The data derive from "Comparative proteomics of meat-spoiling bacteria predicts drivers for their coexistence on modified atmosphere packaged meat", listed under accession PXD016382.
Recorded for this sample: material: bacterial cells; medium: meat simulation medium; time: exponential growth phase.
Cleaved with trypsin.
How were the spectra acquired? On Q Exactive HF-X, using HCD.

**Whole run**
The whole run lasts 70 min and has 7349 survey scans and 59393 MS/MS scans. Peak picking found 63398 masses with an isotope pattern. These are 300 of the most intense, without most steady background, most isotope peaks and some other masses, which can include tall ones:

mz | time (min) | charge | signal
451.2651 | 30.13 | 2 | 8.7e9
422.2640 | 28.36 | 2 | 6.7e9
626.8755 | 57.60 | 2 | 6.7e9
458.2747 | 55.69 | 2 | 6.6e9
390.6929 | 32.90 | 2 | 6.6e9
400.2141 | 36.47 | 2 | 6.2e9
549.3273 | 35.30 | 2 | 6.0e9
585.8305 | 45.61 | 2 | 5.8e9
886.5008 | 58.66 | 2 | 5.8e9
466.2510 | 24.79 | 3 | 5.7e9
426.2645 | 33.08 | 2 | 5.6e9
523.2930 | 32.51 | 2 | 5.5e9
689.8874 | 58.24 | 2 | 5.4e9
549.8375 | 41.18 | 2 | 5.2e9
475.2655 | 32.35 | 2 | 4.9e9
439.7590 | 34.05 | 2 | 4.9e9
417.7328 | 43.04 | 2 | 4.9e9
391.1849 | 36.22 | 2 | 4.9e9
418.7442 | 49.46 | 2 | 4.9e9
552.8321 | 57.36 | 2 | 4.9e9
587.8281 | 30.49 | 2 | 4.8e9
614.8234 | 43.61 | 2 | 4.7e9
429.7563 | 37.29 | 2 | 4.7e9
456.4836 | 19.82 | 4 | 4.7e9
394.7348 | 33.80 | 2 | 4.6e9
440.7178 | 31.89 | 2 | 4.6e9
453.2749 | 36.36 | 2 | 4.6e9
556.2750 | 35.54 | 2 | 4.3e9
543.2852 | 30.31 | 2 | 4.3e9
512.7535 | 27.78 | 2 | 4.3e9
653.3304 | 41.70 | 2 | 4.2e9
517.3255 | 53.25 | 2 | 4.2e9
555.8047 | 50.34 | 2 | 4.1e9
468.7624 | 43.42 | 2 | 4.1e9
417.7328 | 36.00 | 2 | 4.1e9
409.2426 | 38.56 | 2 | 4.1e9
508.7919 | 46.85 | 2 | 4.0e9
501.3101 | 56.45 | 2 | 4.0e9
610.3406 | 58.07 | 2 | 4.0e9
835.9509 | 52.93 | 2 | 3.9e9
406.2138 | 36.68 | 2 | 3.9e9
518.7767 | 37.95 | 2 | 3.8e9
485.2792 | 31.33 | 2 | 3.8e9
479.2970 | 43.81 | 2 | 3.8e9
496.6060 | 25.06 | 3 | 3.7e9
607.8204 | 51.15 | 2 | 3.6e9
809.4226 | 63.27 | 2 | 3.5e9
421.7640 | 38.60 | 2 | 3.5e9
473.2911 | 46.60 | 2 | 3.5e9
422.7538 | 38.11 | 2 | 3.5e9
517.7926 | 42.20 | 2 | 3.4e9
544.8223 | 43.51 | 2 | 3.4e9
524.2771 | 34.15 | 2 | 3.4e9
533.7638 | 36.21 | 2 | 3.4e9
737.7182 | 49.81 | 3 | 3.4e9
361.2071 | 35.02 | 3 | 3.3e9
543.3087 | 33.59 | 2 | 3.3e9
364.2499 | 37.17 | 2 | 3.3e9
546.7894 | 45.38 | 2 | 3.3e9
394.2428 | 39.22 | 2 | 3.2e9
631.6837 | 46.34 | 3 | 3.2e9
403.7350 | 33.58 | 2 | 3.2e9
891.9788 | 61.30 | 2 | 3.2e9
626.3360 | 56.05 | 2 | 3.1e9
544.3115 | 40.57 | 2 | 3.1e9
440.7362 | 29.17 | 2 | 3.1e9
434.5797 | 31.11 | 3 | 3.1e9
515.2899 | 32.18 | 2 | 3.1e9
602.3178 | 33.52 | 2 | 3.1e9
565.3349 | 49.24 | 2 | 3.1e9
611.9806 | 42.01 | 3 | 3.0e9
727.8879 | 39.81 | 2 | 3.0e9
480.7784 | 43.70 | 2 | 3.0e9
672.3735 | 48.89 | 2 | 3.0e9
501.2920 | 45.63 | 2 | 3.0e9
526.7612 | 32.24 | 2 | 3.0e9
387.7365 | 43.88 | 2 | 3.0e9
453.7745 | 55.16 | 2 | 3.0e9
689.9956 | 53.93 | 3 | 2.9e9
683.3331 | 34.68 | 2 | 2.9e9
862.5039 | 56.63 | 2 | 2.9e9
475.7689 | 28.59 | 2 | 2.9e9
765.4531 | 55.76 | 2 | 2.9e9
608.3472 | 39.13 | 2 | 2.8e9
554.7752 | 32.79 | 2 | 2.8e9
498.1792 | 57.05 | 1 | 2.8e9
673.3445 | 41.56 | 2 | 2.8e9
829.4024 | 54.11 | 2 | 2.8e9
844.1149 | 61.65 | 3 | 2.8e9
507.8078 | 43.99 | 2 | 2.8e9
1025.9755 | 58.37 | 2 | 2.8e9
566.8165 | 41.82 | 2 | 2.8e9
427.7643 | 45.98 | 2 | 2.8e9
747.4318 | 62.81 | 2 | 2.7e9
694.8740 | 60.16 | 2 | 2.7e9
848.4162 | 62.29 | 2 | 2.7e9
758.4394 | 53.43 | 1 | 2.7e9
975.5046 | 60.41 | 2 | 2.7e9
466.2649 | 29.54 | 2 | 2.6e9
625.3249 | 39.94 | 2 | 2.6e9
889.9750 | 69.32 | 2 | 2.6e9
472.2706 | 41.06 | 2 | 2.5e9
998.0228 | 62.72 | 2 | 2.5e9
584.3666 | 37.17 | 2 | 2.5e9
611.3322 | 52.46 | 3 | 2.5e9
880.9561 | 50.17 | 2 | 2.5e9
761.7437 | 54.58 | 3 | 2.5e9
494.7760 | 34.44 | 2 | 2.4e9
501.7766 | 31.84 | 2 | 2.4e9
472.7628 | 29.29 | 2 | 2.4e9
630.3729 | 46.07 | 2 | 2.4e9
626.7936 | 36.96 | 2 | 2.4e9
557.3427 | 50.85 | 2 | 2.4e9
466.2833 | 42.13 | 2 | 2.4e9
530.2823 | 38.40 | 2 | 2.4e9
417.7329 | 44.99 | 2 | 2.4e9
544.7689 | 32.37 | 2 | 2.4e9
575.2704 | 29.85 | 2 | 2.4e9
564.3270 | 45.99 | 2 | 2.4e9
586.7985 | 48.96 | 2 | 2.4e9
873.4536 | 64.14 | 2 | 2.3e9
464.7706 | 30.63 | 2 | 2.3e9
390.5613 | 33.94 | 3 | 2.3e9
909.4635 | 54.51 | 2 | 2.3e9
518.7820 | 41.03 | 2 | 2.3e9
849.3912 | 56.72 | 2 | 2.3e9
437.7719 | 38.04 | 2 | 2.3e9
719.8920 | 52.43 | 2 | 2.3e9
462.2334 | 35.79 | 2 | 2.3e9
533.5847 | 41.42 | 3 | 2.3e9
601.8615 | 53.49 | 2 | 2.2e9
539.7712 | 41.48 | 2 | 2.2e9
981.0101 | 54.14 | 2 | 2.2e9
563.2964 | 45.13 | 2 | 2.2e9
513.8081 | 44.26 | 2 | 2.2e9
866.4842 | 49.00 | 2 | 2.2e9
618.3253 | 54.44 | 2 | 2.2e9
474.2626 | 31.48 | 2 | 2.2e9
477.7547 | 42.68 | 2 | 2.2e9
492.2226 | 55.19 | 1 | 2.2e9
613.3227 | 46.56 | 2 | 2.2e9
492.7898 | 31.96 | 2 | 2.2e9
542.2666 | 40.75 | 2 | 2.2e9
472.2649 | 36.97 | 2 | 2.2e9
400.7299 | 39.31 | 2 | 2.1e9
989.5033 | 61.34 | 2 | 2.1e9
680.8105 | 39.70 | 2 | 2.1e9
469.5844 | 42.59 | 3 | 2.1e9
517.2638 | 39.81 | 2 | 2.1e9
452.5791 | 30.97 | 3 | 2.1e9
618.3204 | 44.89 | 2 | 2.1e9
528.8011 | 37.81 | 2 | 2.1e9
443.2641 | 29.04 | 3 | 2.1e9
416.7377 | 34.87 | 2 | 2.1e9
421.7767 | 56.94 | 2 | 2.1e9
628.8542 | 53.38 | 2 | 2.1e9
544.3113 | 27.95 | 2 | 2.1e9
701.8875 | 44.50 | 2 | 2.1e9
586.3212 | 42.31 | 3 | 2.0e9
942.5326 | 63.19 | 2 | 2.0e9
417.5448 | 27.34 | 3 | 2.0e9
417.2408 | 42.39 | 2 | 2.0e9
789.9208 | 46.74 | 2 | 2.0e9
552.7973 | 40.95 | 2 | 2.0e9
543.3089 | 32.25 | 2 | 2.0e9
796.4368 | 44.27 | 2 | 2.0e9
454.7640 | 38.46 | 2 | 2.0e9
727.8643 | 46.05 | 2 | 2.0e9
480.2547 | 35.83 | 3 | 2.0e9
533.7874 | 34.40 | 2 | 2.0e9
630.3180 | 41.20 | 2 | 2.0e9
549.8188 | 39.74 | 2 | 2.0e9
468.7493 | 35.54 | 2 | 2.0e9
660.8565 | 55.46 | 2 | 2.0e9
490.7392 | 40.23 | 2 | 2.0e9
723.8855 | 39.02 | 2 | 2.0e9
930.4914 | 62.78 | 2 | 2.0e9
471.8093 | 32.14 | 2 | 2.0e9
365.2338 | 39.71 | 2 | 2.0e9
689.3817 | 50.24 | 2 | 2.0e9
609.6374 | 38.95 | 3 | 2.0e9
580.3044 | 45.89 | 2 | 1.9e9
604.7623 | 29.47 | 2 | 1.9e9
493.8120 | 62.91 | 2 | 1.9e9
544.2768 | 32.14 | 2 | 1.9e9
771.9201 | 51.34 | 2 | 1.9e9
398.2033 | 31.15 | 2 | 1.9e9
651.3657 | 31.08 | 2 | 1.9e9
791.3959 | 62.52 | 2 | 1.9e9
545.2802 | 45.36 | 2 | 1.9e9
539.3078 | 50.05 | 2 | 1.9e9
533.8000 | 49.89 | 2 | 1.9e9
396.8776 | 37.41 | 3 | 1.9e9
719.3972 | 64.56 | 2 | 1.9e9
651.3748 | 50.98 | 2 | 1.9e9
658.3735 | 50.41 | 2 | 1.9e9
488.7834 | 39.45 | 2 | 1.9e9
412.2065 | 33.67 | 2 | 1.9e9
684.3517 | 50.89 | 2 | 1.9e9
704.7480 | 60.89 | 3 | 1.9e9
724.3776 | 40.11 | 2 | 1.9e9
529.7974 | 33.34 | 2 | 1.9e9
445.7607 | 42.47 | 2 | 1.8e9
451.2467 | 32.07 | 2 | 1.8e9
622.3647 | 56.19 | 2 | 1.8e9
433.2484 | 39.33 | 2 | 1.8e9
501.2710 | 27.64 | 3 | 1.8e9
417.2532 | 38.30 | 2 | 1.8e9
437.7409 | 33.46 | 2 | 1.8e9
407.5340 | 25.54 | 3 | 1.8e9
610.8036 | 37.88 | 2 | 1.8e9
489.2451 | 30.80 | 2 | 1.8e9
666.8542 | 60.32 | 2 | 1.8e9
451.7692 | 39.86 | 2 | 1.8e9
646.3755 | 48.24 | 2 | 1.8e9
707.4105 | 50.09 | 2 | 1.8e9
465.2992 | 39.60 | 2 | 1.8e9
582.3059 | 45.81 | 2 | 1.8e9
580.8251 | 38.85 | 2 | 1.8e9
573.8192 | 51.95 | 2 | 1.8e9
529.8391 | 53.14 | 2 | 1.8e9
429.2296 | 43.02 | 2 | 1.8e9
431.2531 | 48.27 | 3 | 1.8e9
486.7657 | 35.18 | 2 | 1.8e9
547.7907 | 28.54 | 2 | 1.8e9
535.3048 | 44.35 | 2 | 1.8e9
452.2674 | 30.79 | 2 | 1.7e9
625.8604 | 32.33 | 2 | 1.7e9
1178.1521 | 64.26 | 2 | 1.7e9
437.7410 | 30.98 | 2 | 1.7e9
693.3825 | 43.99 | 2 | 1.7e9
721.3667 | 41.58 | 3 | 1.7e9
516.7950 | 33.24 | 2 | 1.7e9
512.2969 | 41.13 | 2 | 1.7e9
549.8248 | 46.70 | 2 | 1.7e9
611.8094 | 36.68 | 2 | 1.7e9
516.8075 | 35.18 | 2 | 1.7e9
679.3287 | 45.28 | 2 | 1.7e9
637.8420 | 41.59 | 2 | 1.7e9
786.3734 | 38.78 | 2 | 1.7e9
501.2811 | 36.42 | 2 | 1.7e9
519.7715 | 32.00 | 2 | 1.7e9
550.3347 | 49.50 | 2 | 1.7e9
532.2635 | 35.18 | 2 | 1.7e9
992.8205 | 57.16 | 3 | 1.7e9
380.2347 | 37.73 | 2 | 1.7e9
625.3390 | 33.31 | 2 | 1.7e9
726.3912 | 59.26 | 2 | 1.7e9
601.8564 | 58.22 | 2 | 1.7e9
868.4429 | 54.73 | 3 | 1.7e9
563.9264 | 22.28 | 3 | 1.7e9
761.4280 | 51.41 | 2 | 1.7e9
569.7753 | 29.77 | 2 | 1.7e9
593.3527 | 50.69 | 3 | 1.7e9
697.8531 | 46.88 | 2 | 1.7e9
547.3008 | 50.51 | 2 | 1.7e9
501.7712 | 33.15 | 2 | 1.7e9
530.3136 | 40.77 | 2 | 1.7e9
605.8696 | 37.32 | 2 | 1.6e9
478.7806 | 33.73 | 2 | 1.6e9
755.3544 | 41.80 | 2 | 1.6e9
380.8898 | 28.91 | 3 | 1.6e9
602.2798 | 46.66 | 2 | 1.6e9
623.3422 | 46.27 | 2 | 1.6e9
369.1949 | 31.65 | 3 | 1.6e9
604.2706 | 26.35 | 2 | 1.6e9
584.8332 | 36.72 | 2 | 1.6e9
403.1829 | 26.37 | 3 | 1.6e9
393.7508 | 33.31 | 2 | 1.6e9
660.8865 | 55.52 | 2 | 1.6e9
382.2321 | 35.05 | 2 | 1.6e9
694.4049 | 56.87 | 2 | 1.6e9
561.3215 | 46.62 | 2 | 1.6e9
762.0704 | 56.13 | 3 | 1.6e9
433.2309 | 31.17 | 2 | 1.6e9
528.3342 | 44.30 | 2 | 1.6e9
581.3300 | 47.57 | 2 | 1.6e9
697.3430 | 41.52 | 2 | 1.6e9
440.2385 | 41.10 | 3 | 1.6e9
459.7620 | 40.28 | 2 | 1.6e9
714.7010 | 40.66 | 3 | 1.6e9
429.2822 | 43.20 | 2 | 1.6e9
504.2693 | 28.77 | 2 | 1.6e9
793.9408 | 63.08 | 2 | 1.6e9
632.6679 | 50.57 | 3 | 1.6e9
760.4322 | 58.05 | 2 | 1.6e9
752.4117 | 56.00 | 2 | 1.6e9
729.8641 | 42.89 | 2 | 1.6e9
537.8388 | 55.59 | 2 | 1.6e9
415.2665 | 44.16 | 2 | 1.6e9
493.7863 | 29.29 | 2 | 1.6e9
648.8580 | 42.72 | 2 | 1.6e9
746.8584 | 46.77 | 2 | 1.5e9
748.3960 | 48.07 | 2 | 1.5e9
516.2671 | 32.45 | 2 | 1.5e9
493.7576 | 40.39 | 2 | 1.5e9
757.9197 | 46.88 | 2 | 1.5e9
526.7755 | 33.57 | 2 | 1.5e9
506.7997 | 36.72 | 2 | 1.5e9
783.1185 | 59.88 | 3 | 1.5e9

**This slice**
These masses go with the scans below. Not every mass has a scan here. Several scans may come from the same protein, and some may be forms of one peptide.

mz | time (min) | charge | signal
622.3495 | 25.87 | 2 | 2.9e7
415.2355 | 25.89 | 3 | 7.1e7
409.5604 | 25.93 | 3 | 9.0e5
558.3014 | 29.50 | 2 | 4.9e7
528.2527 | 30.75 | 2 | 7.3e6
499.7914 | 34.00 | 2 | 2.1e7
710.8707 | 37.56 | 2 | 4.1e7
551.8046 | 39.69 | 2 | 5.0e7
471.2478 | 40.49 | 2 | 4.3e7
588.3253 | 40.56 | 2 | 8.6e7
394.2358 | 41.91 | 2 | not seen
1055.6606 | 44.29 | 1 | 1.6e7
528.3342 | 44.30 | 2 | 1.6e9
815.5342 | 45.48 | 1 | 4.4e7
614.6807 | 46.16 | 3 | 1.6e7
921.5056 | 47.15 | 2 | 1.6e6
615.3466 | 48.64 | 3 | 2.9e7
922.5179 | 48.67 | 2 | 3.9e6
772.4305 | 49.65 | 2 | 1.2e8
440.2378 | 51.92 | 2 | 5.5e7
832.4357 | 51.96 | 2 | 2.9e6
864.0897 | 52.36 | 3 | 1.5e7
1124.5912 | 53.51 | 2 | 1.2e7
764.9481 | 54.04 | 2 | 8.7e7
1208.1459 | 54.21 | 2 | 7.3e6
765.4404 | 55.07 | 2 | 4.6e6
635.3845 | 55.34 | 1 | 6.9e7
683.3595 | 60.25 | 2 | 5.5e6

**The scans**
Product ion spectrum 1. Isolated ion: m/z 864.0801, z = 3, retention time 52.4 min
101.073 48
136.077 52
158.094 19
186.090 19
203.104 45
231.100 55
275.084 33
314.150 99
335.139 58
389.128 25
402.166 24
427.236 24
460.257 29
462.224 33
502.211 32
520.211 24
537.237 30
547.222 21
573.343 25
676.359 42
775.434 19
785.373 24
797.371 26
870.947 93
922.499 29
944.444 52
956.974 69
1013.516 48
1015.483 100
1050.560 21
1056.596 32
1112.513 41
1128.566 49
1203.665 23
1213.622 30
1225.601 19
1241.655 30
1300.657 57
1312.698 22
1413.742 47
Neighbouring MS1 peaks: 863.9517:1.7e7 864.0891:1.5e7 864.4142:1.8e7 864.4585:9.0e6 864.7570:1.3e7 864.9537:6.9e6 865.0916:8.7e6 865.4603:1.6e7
Peptide candidates:
1) TENGYIGDPTETALIAFNENHQR (90%)
Assignments: {"y8": 1015.483, "y15++": 870.947, "y17++": 956.974, "internal NGY": 335.139, "b2": 231.100, "imm. Y": 136.077, "y7": 944.444, "y9": 1128.566, "y18++": 1013.516, "imm. Q": 101.073, "y12": 1413.742, "a2": 203.104, "y10": 1241.655, "y6": 797.371, "b4": 402.166, "y11": 1312.698, "b5-H2O": 547.222, "y1-NH3": 158.094}

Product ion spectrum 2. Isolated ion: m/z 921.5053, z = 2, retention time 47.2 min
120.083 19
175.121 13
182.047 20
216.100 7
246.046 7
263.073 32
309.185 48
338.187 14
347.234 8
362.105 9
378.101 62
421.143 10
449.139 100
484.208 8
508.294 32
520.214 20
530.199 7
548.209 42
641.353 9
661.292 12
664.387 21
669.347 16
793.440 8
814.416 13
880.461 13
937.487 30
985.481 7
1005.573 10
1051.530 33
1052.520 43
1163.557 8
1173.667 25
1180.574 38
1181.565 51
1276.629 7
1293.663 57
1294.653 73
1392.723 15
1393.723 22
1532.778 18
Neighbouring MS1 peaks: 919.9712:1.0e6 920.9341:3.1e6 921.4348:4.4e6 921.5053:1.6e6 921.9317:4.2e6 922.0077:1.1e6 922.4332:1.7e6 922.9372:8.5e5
Peptide candidates: unidentified

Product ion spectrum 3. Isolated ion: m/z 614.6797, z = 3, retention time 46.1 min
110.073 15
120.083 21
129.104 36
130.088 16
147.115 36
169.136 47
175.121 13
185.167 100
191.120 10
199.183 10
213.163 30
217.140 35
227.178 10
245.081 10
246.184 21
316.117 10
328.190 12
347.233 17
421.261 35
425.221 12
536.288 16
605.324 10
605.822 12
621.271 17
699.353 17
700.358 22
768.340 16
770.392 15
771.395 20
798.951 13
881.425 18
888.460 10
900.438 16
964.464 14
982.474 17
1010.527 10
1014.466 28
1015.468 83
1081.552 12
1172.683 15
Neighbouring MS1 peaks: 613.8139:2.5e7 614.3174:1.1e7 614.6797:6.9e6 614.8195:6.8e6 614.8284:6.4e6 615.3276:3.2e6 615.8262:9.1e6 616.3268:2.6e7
Peptide candidates:
1) LMSTVHPAPNGYIITVK via the M+1 peak (90%)
Assignments: {"y1": 147.115, "y1-H2O": 129.104, "a2": 217.140, "y2": 246.184, "y3": 347.233, "y1-NH3": 130.088, "imm. H": 110.073, "y11": 1172.683, "y15++": 798.951}

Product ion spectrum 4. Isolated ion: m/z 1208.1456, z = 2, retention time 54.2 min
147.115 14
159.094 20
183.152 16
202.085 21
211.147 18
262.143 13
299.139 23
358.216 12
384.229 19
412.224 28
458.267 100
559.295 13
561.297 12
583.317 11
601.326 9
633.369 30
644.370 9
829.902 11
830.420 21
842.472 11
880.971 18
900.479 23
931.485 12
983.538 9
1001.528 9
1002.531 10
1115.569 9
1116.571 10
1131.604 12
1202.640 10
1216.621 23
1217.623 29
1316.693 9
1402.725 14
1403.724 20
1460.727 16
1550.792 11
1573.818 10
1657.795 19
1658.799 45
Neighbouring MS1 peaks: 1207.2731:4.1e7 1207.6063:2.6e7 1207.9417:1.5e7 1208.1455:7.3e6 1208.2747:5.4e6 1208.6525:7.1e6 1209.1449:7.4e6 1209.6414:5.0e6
Peptide candidates:
1) IIESASLQIEEASLTGESVPVDK (99%)
Assignments: {"y4": 458.267, "y14": 1460.727, "y1": 147.115, "y2": 262.143, "y9": 931.485, "y11": 1131.604, "b8": 842.472, "b6-H2O": 583.317, "y15": 1573.818, "y12": 1202.640, "b6": 601.326, "y6": 644.370}

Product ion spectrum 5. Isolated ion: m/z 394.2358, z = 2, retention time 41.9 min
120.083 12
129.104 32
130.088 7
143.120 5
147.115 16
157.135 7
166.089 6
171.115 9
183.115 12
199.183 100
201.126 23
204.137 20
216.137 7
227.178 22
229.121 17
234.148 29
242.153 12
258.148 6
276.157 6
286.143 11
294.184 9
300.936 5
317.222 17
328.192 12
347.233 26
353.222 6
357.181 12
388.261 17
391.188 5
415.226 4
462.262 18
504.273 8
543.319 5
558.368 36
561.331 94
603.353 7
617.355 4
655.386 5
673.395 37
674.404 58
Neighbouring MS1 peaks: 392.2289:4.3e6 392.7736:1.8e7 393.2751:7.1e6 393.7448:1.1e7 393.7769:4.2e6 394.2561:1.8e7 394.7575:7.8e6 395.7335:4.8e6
Peptide candidates:
1) LGILDEK (90%)
Assignments: {"y1-H2O": 129.104, "y1": 147.115, "b2": 171.115, "y4": 504.273, "y1-NH3": 130.088, "y2-H2O": 258.148, "y2": 276.157, "a2": 143.120, "y3": 391.188, "y5": 617.355}

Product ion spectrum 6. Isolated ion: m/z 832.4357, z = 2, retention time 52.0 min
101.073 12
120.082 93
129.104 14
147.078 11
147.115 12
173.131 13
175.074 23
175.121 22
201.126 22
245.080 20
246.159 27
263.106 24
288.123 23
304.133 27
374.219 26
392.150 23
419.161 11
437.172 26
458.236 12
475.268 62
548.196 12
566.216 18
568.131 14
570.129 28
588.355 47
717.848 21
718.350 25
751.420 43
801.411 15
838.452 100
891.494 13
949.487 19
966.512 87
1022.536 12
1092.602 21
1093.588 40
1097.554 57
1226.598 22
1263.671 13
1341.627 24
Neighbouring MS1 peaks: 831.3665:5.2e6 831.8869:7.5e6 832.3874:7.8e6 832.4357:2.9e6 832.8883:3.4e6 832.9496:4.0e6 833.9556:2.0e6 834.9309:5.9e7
Peptide candidates:
1) TADIGIAMGITGTEVSK (90%)
Assignments: {"y11": 1093.588, "b3": 288.123, "y1-H2O": 129.104, "y9": 891.494, "y13": 1263.671, "y10": 1022.536, "y1": 147.115, "b5": 458.236}
Likely interfering peptide: SSFDEMQSYLTQAR, charge 2, m/z 831.89; its peaks: b2 175.074, y1 175.121, y2 246.159, y3 374.219, b4 437.172, y4 475.268, b5 566.216, y5 588.355, y6 751.420, y7 838.452, y8 966.512, y9 1097.554, y10 1226.598, y11 1341.627

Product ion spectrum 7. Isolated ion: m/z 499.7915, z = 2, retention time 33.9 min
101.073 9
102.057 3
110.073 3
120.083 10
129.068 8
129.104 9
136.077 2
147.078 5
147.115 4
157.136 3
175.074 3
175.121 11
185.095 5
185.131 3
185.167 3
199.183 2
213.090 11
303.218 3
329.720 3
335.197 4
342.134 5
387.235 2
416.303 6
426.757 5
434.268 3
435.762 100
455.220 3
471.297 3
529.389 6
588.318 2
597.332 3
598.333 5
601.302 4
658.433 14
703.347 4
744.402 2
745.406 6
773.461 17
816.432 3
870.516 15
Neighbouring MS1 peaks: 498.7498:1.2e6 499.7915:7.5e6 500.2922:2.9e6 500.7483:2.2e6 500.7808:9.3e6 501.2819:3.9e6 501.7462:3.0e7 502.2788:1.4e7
Peptide candidates:
1) GAPDELLKR (99%)
Assignments: {"y7++": 435.762, "y6": 773.461, "y7": 870.516, "y5": 658.433, "y1": 175.121, "internal PD": 213.090, "a2": 101.073, "b2": 129.068, "y4": 529.389, "y3": 416.303, "internal PDE": 342.134, "y7-H2O++": 426.757, "internal PD-CO": 185.095, "y2": 303.218, "y5++": 329.720, "imm. E": 102.057, "internal PDEL": 455.220, "y6++": 387.235}

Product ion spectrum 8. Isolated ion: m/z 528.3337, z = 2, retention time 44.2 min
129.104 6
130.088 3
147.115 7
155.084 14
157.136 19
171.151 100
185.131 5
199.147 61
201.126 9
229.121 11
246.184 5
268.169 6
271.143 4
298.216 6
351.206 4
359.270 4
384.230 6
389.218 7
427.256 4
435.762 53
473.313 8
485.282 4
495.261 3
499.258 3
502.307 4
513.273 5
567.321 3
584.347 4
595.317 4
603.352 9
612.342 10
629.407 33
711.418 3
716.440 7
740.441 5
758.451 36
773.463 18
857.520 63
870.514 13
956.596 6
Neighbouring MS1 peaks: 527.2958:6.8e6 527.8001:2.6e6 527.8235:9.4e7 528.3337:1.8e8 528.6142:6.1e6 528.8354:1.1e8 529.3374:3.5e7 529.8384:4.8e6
Peptide candidates:
1) VVVEGVNIVK (99%)
Assignments: {"a2": 171.151, "y8": 857.520, "b2": 199.147, "y7": 758.451, "y6": 629.407, "internal VE": 229.121, "internal VE-CO": 201.126, "y4": 473.313, "y1": 147.115, "internal GVNI": 384.230, "y1-H2O": 129.104, "b3": 298.216, "y9": 956.596, "y7-H2O": 740.441, "y2": 246.184, "internal GVN": 271.143, "y3": 359.270, "y1-NH3": 130.088}
Likely interfering peptide: ALPGLTINQK, charge 2, m/z 527.82; its peaks: b2 185.131, y3 389.218, y4 502.307, y5 603.352, y6 716.440, y7 773.463, y8 870.514

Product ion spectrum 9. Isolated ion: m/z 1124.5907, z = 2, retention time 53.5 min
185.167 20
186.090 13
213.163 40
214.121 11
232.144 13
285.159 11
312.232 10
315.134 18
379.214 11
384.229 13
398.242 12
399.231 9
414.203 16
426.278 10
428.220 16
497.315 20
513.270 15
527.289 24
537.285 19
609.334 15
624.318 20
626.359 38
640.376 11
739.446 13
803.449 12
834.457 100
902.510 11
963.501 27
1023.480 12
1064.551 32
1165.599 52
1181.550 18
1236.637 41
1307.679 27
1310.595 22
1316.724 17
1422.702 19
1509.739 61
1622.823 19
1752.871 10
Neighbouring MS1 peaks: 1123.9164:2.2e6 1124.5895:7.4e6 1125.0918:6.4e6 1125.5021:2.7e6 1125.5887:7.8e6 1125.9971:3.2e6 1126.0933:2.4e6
Peptide candidates:
1) IVVNAEISDAATTEPLSGTFGR (99%)
Assignments: {"y8": 834.457, "y15": 1509.739, "y11": 1165.599, "y12": 1236.637, "b2": 213.163, "b6": 626.359, "y10": 1064.551, "y13": 1307.679, "y9": 963.501, "b5": 497.315, "a2": 185.167, "y6": 624.318, "y16": 1622.823, "y14": 1422.702, "y5": 537.285, "internal NAE": 315.134, "internal NAEI": 428.220, "internal VNAE": 414.203, "b6-NH3": 609.334, "internal NA": 186.090, "b7": 739.446, "y2": 232.144, "internal VVNA": 384.229, "internal VNA": 285.159, "internal VN": 214.121, "y3": 379.214, "b3": 312.232, "b4": 426.278}

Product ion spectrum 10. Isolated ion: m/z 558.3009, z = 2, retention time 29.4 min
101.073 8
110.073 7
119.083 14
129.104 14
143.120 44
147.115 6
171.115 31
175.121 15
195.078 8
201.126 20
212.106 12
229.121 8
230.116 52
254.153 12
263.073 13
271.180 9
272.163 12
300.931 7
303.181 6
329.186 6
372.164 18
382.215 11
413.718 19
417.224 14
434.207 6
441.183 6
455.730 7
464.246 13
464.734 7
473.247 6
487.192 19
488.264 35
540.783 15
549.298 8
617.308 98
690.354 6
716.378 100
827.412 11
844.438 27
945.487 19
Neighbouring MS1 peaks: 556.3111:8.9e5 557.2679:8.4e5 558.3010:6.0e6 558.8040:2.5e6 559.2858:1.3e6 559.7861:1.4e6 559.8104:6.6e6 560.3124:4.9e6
Peptide candidates:
1) GLTQVEANQR (99%)
Assignments: {"y6": 716.378, "y5": 617.308, "internal TQ": 230.116, "a2": 143.120, "y4": 488.264, "b2": 171.115, "y7": 844.438, "internal VE-CO": 201.126, "y8": 945.487, "y7-H2O++": 413.718, "y1": 175.121, "y3": 417.224, "y8-H2O++": 464.246, "b3": 272.163, "b3-H2O": 254.153, "internal TQ-H2O": 212.106, "b4-H2O": 382.215, "y7-NH3": 827.412, "internal VE": 229.121, "precursor-H2O++": 549.298, "imm. Q": 101.073, "y8-NH3++": 464.734, "internal TQV": 329.186, "y2": 303.181, "y8++": 473.247}

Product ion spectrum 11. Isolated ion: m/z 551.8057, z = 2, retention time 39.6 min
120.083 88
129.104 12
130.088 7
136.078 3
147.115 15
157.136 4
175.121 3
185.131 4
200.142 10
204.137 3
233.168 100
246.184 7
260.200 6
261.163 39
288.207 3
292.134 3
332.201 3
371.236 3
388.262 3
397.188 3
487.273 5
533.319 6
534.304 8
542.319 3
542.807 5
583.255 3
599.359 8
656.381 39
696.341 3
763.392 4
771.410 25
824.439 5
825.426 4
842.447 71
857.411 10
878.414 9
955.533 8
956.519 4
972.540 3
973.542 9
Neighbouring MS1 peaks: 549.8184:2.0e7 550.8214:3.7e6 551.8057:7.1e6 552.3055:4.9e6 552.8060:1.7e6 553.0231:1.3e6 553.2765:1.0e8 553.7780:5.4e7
Peptide candidates:
1) FLADGPNQLK (99%)
Assignments: {"a2": 233.168, "imm. F": 120.083, "y8": 842.447, "b2": 261.163, "y6": 656.381, "y7": 771.410, "y1": 147.115, "y1-H2O": 129.104, "y5": 599.359, "y9": 955.533, "y1-NH3": 130.088, "y2": 260.200, "y8-H2O": 824.439, "y8-NH3": 825.426, "internal LA-CO": 157.136, "internal LA": 185.131, "y3": 388.262, "b3": 332.201, "y3-NH3": 371.236, "internal GPNQ": 397.188}

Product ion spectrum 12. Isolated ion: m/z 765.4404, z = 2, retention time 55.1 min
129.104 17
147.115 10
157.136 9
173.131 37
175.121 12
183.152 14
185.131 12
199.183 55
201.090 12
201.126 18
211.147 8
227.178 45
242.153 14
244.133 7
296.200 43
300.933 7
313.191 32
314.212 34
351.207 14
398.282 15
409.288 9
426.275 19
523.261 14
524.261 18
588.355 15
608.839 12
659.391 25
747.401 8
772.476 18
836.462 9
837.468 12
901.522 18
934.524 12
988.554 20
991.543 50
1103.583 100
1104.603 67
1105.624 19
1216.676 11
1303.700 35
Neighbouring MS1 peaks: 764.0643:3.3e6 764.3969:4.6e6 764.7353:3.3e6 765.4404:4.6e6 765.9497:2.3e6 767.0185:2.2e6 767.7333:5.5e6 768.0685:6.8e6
Peptide candidates:
1) LLSIN[Deamidated]SELATQALR (99%)
Assignments: {"y10": 1103.583, "a2": 199.183, "b2": 227.178, "b3-H2O": 296.200, "internal LS-CO": 173.131, "y12": 1303.700, "b3": 314.212, "internal QAL": 313.191, "y6": 659.391, "y9": 988.554, "y7": 772.476, "y8": 901.522, "internal LS": 201.126, "y5": 588.355, "y1": 175.121, "internal LA": 185.131, "y11++": 608.839, "y11": 1216.676, "b4-H2O": 409.288, "internal LA-CO": 157.136}

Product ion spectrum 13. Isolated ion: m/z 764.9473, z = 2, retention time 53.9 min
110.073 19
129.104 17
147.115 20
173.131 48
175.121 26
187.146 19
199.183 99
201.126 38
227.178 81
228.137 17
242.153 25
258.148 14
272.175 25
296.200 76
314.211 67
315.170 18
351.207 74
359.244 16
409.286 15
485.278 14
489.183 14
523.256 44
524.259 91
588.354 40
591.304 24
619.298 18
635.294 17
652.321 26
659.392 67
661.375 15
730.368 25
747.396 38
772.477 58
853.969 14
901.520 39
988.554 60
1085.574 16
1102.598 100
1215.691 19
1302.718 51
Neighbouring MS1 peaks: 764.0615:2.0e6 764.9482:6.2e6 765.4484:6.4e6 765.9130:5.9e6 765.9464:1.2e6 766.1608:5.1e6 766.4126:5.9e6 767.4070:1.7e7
Relative to scan 12, the neutral mass is about 0.99 Da lighter. Shared peaks include that scan's b2, b3, y1, y5, y6, y7, y8 and y9. Moved by the same mass: that scan's y10 to 1102.598, y11 to 1215.691, y12 to 1302.718.
Peptide candidates:
1) LLSINSELATQALR (99%)
Assignments: {"y10": 1102.598, "a2": 199.183, "b2": 227.178, "b3-H2O": 296.200, "b3": 314.211, "y6": 659.392, "y9": 988.554, "y7": 772.477, "y12": 1302.718, "internal LS-CO": 173.131, "y5": 588.354, "y8": 901.520, "internal LS": 201.126, "y1": 175.121, "y11": 1215.691, "internal SIN": 315.170, "internal IN": 228.137, "y3": 359.244, "y10-NH3": 1085.574, "b4-H2O": 409.286}

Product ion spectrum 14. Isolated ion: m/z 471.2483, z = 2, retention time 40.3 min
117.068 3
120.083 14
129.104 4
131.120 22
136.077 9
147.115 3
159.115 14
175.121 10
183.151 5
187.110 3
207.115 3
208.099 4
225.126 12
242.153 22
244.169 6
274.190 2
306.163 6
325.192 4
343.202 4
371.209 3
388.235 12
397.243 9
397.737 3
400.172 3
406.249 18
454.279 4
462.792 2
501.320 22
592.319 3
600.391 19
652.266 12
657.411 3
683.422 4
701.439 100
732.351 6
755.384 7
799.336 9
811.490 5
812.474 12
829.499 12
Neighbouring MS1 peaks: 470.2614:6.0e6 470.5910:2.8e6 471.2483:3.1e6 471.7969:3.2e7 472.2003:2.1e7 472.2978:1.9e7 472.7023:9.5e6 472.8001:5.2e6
Peptide candidates:
1) SVYGSMLGK (90%)
Assignments: {"a2": 159.115, "imm. Y": 136.077, "y7": 755.384, "b2": 187.110, "y1": 147.115, "y6": 592.319}

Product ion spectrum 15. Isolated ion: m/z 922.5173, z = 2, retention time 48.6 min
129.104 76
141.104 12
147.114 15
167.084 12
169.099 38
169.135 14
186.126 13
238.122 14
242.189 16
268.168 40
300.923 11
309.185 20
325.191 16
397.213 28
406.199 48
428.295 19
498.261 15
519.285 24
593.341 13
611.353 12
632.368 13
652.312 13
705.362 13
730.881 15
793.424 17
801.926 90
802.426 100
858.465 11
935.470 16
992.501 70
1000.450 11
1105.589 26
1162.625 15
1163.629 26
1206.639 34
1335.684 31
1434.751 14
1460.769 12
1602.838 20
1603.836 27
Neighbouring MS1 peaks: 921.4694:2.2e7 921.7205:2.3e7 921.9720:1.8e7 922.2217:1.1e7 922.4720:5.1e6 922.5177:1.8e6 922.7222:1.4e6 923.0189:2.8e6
Peptide candidates:
1) KLPAVETLGSTDIIGSDK (99%)
Assignments: {"y16++ 13C": 802.426, "y16++": 801.926, "y1-H2O": 129.104, "y10": 992.501, "y4": 406.199, "internal PAV": 268.168, "internal PA": 169.099, "y12": 1206.639, "y13": 1335.684, "internal PAVE": 397.213, "y16 13C": 1603.836, "y11": 1105.589, "y5": 519.285, "y16": 1602.838, "b2": 242.189, "y9": 935.470, "y1": 147.114, "internal PAVET": 498.261, "y14": 1434.751, "y6": 632.368, "internal PA-CO": 141.104, "y17++": 858.465}

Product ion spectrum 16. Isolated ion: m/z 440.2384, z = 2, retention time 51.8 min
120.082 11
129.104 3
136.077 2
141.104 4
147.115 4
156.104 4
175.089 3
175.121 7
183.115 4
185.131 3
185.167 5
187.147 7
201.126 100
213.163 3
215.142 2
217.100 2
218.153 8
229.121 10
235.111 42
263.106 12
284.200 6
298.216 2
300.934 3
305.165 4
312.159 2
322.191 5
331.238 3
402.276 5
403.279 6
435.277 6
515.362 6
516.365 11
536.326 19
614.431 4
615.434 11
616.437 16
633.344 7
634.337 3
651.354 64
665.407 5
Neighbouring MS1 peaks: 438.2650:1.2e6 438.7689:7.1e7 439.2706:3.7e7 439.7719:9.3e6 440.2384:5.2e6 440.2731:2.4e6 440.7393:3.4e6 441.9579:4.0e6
Peptide candidates:
1) DIDTLFR (99%)
Assignments: {"a2": 201.126, "y5": 651.354, "y4": 536.326, "imm. F": 120.082, "b2": 229.121, "internal TL-CO": 187.147, "y1": 175.121, "y5-H2O": 633.344, "y3": 435.277, "y2": 322.191, "y2-NH3": 305.165, "internal TL": 215.142}
Likely interfering peptide: DFVIAIAK, charge 2, m/z 438.77; its peaks: y1 147.115, y2 218.153, b2 263.106, y3 331.238, y4 402.276, y5 515.362, y6 614.431

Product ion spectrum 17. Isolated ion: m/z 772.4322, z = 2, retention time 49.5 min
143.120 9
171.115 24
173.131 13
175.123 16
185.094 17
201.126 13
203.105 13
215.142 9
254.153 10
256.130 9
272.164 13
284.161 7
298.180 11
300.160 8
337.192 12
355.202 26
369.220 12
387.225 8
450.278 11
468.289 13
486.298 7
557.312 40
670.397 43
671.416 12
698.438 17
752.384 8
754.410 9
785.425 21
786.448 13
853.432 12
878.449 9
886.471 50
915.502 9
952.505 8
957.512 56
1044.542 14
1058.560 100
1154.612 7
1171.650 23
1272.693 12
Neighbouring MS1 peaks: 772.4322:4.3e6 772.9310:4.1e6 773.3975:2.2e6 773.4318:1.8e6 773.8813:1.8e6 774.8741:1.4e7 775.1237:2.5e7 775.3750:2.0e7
Peptide candidates:
1) VATTLTATDLPLGDR (99%)
Assignments: {"y10": 1058.560, "y9": 957.512, "y8": 886.471, "y6": 670.397, "y5": 557.312, "b4-H2O": 355.202, "b2": 171.115, "y11": 1171.650, "y7": 785.425, "internal TT-H2O": 185.094, "y1": 175.123, "internal TT": 203.105, "b5-H2O": 468.289, "b3": 272.164, "y12": 1272.693, "b3-H2O": 254.153, "a2": 143.120, "internal TL": 215.142, "b5": 486.298, "y11-NH3": 1154.612}

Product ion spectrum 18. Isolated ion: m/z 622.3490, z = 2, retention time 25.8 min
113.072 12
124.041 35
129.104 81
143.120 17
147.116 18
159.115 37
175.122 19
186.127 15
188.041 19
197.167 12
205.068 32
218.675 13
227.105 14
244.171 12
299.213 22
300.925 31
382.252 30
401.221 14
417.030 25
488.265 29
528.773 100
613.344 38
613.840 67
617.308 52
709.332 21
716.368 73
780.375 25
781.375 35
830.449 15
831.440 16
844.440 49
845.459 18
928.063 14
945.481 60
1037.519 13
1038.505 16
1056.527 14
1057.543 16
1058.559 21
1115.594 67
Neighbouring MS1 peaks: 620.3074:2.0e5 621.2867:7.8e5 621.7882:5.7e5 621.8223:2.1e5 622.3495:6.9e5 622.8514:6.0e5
Relative to scan 10, the neutral mass is about 128.10 Da heavier. Shared peaks include that scan's y1, y4, y5, y6, y7 and y8. Shifted by that mass: scan 10's b2 to 299.213 (b3 here).
Peptide candidates:
1) KGLTQVEANQR (99%)
Assignments: {"y6": 716.368, "y10": 1115.594, "precursor-NH3++": 613.840, "y8": 945.481, "y5": 617.308, "y7": 844.440, "precursor-H2O++": 613.344, "b4-H2O": 382.252, "y4": 488.265, "b3": 299.213, "y9": 1058.559, "y1": 175.122, "b2": 186.127}

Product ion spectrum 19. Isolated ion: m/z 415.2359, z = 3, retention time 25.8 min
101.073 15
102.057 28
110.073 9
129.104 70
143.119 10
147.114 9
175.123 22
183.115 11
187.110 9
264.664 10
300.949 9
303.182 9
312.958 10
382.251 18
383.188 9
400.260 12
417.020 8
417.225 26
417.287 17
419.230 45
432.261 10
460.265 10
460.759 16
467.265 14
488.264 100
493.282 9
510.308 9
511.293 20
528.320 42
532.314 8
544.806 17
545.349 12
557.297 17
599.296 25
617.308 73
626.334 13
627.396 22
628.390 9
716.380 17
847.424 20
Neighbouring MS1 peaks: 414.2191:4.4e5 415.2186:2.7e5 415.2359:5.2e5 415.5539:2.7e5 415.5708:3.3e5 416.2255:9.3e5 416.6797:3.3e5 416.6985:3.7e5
The same neutral mass as scan 18, at another charge and at about the same time. Recurring here: that scan's y1, y4, y5 and y6.
Peptide candidates:
1) KGLTQVEANQR (99%)
Assignments: {"y4": 488.264, "y5": 617.308, "b5": 528.320, "imm. E": 102.057, "y3": 417.225, "y5-H2O": 599.296, "b6": 627.396, "y1": 175.123, "b5-NH3": 511.293, "b4-H2O": 382.251, "y6": 716.380, "imm. Q": 101.073, "b4": 400.260, "b5++": 264.664, "y2": 303.182, "b5-H2O": 510.308}

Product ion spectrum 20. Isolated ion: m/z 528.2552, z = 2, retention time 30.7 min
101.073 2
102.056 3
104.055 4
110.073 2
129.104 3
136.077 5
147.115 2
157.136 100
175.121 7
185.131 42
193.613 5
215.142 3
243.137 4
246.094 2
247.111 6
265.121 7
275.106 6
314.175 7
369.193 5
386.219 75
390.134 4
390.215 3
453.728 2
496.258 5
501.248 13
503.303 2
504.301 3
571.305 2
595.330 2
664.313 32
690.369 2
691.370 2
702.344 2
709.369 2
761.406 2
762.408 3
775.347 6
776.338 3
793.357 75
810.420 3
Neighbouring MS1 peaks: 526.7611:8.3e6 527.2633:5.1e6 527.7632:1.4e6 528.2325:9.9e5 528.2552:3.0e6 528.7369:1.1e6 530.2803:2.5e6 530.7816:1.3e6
Peptide candidates:
1) MNTNVTYGR (80%)
Assignments: {"y1": 175.121, "imm. Y": 136.077, "y4": 496.258, "imm. M": 104.055, "y7": 810.420, "y6-H2O": 691.370, "b2": 246.094, "y6": 709.369, "y5": 595.330, "y8-H2O++": 453.728}

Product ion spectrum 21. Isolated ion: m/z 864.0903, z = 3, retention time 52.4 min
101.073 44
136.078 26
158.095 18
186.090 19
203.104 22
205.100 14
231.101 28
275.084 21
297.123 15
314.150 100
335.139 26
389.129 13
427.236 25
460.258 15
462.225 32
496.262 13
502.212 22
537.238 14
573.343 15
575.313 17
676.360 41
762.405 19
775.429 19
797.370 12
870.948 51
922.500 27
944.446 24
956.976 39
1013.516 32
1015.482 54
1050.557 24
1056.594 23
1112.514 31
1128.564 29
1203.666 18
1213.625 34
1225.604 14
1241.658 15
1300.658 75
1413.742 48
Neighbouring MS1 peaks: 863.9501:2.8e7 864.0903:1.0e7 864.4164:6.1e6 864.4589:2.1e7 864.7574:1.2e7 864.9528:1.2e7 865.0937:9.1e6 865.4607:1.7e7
Same precursor as scan 1 and at about the same time. Recurring here: scan 1's y7, y8, y9, y10, y12, y15++, y17++ and y18++.
Peptide candidates:
1) TENGYIGDPTETALIAFNENHQR (90%)
Assignments: {"y8": 1015.482, "y15++": 870.948, "y12": 1413.742, "imm. Q": 101.073, "y17++": 956.976, "y18++": 1013.516, "y9": 1128.564, "b2": 231.101, "imm. Y": 136.078, "internal NGY": 335.139, "y7": 944.446, "a2": 203.104, "y1-NH3": 158.095, "y10": 1241.658, "y6": 797.370}
Likely interfering peptide: NAQLSYQFVTLGEEK, charge 2, m/z 863.95; its peaks: b2 186.090, b3 314.150, b4 427.236, y4 462.225, y5 575.313, y6 676.360, y7 775.429, y8 922.500, y9 1050.557, y10 1213.625, y11 1300.658

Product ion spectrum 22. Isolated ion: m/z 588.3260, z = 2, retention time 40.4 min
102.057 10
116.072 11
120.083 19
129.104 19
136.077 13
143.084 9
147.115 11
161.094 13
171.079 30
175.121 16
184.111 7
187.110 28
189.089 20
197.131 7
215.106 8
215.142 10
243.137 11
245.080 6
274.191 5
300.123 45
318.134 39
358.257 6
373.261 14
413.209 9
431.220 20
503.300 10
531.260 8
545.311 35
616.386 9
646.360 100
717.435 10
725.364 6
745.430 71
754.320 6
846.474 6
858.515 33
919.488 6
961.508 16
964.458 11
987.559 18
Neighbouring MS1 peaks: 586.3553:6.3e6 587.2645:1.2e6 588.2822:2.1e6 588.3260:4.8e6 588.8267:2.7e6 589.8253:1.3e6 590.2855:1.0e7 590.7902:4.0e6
Peptide candidates:
1) STELVTGDVVR (99%)
Assignments: {"y6": 646.360, "y7": 745.430, "b3-H2O": 300.123, "b3": 318.134, "y5": 545.311, "y8": 858.515, "b2-H2O": 171.079, "internal DV-CO": 187.110, "b4": 431.220, "b2": 189.089, "y9": 987.559, "y1": 175.121, "y3": 373.261, "a2": 161.094, "internal EL": 243.137, "imm. E": 102.057, "internal EL-CO": 215.142, "b4-H2O": 413.209, "internal DV": 215.106, "y2": 274.191}

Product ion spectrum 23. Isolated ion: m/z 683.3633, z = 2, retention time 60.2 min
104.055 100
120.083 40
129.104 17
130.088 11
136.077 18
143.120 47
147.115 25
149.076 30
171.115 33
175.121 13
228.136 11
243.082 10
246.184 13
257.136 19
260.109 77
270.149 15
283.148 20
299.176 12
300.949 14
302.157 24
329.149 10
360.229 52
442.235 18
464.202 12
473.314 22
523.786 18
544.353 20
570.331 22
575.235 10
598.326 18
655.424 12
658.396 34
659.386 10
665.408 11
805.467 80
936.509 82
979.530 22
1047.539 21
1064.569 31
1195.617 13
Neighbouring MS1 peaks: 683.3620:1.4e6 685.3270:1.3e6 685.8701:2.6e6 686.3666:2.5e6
Peptide candidates:
1) GLMQMFNAINVK (99%)
Assignments: {"imm. M": 104.055, "y8": 936.509, "y7": 805.467, "internal MQ": 260.109, "y3": 360.229, "a2": 143.120, "imm. F": 120.083, "y6": 658.396, "b2": 171.115, "y9": 1064.569, "y1": 147.115, "b3": 302.157, "y4": 473.314, "y9-NH3": 1047.539, "y5": 544.353, "y1-H2O": 129.104, "y2": 246.184, "y10": 1195.617, "internal MFNA": 464.202, "internal NAI": 299.176, "y1-NH3": 130.088, "internal IN": 228.136}

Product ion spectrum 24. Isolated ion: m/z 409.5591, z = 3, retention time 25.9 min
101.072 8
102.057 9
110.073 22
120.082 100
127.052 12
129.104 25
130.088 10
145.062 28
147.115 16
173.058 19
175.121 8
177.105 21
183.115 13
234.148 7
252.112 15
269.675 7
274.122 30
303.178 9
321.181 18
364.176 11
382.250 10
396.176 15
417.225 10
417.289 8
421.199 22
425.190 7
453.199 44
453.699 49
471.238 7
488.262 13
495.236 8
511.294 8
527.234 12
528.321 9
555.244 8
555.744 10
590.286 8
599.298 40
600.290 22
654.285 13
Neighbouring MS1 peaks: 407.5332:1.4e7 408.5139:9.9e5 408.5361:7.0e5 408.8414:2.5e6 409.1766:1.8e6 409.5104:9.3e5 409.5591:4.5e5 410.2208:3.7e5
Peptide candidates:
1) KGLTQ[Ammonia-loss]VEANQR (25%)
Assignments: {"y5-H2O": 599.298, "y5-NH3": 600.290, "y4": 488.262, "b4-H2O": 382.250, "y3": 417.225, "imm. E": 102.057, "y2": 303.178, "b5": 511.294, "imm. Q": 101.072, "y1": 175.121, "y4-NH3": 471.238}

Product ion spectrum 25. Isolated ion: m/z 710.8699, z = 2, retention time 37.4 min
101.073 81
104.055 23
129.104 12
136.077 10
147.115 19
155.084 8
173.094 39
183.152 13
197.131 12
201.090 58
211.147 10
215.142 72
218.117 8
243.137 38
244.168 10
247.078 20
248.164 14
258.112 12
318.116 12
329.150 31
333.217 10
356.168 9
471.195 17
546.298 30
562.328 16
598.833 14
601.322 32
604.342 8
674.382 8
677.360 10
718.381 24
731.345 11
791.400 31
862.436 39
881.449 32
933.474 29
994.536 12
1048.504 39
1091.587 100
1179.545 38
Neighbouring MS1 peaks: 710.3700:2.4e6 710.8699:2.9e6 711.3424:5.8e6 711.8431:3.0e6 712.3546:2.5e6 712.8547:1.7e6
Peptide candidates:
1) AEQPLYNQDITK via the M+1 peak (99%)
Assignments: {"y9": 1091.587, "imm. Q": 101.073, "internal IT": 215.142, "b2": 201.090, "a2": 173.094, "y10-H2O++": 601.322, "y7": 881.449, "b3": 329.150, "y9++": 546.298, "y6": 718.381, "y1": 147.115, "y2": 248.164, "internal PL-CO": 183.152, "y1-H2O": 129.104, "internal IT-H2O": 197.131, "internal EQ": 258.112, "y8": 994.536, "internal PLYNQD": 731.345, "imm. Y": 136.077, "internal PL": 211.147, "y5": 604.342}

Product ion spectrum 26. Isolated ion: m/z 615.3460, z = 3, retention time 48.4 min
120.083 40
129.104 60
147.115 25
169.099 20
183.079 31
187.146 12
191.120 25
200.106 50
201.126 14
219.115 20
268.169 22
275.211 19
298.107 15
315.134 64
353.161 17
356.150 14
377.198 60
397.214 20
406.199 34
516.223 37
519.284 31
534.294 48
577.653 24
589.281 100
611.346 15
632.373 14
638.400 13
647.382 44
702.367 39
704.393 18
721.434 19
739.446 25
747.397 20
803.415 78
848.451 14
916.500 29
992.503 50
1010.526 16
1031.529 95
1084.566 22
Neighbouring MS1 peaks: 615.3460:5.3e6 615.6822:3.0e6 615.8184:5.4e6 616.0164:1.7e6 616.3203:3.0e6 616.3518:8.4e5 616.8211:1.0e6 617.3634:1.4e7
The same neutral mass as scan 15, in a different charge state and at about the same time. Shared peaks include scan 15's y1, y4, y5, y6 and y10.
Peptide candidates:
1) KLPAVETLGSTDIIGSDK (99%)
Assignments: {"y1-H2O": 129.104, "y10": 992.503, "y4": 406.199, "y5": 519.284, "y1": 147.115, "b7": 739.446, "y7": 747.397, "b7-H2O": 721.434, "y6": 632.373, "y8": 848.451, "b6": 638.400}

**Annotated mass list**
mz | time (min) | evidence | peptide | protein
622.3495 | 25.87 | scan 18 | KGLTQVEANQR | P-type Ca(2+) transporter (A0A9Q3SWD3)
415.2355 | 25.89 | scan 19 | KGLTQVEANQR | P-type Ca(2+) transporter (A0A9Q3SWD3)
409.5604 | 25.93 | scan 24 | KGLTQ[Ammonia-loss]VEANQR (only a guess) | P-type Ca(2+) transporter (A0A9Q3SWD3), if the peptide is right
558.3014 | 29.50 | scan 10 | GLTQVEANQR | P-type Ca(2+) transporter (A0A9Q3SWD3)
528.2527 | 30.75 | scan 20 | MNTNVTYGR (uncertain) | P-type Ca(2+) transporter (A0A9Q3SWD3), if the peptide is right
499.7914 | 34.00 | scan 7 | GAPDELLKR | P-type Ca(2+) transporter (A0A9Q3SWD3)
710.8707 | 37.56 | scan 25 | AEQPLYNQDITK via the M+1 peak | P-type Ca(2+) transporter (A0A9Q3SWD3)
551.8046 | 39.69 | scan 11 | FLADGPNQLK | P-type Ca(2+) transporter (A0A9Q3SWD3)
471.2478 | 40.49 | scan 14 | SVYGSMLGK | P-type Ca(2+) transporter (A0A9Q3SWD3)
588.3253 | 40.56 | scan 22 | STELVTGDVVR | P-type Ca(2+) transporter (A0A9Q3SWD3)
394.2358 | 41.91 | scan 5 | LGILDEK | P-type Ca(2+) transporter (A0A9Q3SWD3)
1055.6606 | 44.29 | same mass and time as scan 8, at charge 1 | VVVEGVNIVK | rplX
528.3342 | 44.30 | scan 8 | VVVEGVNIVK | rplX
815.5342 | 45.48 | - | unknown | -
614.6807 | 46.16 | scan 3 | LMSTVHPAPNGYIITVK via the M+1 peak | P-type Ca(2+) transporter (A0A9Q3SWD3)
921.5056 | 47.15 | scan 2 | unknown | -
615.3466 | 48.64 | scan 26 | KLPAVETLGSTDIIGSDK | P-type Ca(2+) transporter (A0A9Q3SWD3)
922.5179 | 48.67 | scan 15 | KLPAVETLGSTDIIGSDK | P-type Ca(2+) transporter (A0A9Q3SWD3)
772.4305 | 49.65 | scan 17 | VATTLTATDLPLGDR | P-type Ca(2+) transporter (A0A9Q3SWD3)
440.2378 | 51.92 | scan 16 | DIDTLFR | P-type Ca(2+) transporter (A0A9Q3SWD3)
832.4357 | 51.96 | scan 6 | TADIGIAMGITGTEVSK | P-type Ca(2+) transporter (A0A9Q3SWD3)
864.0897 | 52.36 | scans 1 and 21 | TENGYIGDPTETALIAFNENHQR | P-type Ca(2+) transporter (A0A9Q3SWD3)
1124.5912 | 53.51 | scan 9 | IVVNAEISDAATTEPLSGTFGR | P-type Ca(2+) transporter (A0A9Q3SWD3)
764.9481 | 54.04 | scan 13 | LLSINSELATQALR | P-type Ca(2+) transporter (A0A9Q3SWD3)
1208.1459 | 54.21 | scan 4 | IIESASLQIEEASLTGESVPVDK | P-type Ca(2+) transporter (A0A9Q3SWD3)
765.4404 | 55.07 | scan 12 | LLSIN[Deamidated]SELATQALR | P-type Ca(2+) transporter (A0A9Q3SWD3)
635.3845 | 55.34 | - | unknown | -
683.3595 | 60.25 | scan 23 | GLMQMFNAINVK | P-type Ca(2+) transporter (A0A9Q3SWD3)

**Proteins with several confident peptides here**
- Scans 1, 3, 4, 5, 6, 7, 9, 10, 11, 12, 13, 14, 15, 16, 17, 18, 19, 21, 22, 23, 25 and 26: 18 peptides of P-type Ca(2+) transporter (KIJ12_01200, A0A9Q3SWD3). These scans cover residues 2-13, 24-44, 132-142, 155-192, 314-331, 345-366, 380-409, 425-450, 471-484, 557-563, 630-646 and 797-817 of its 887 residues. Scans 20 and 24 may belong here too.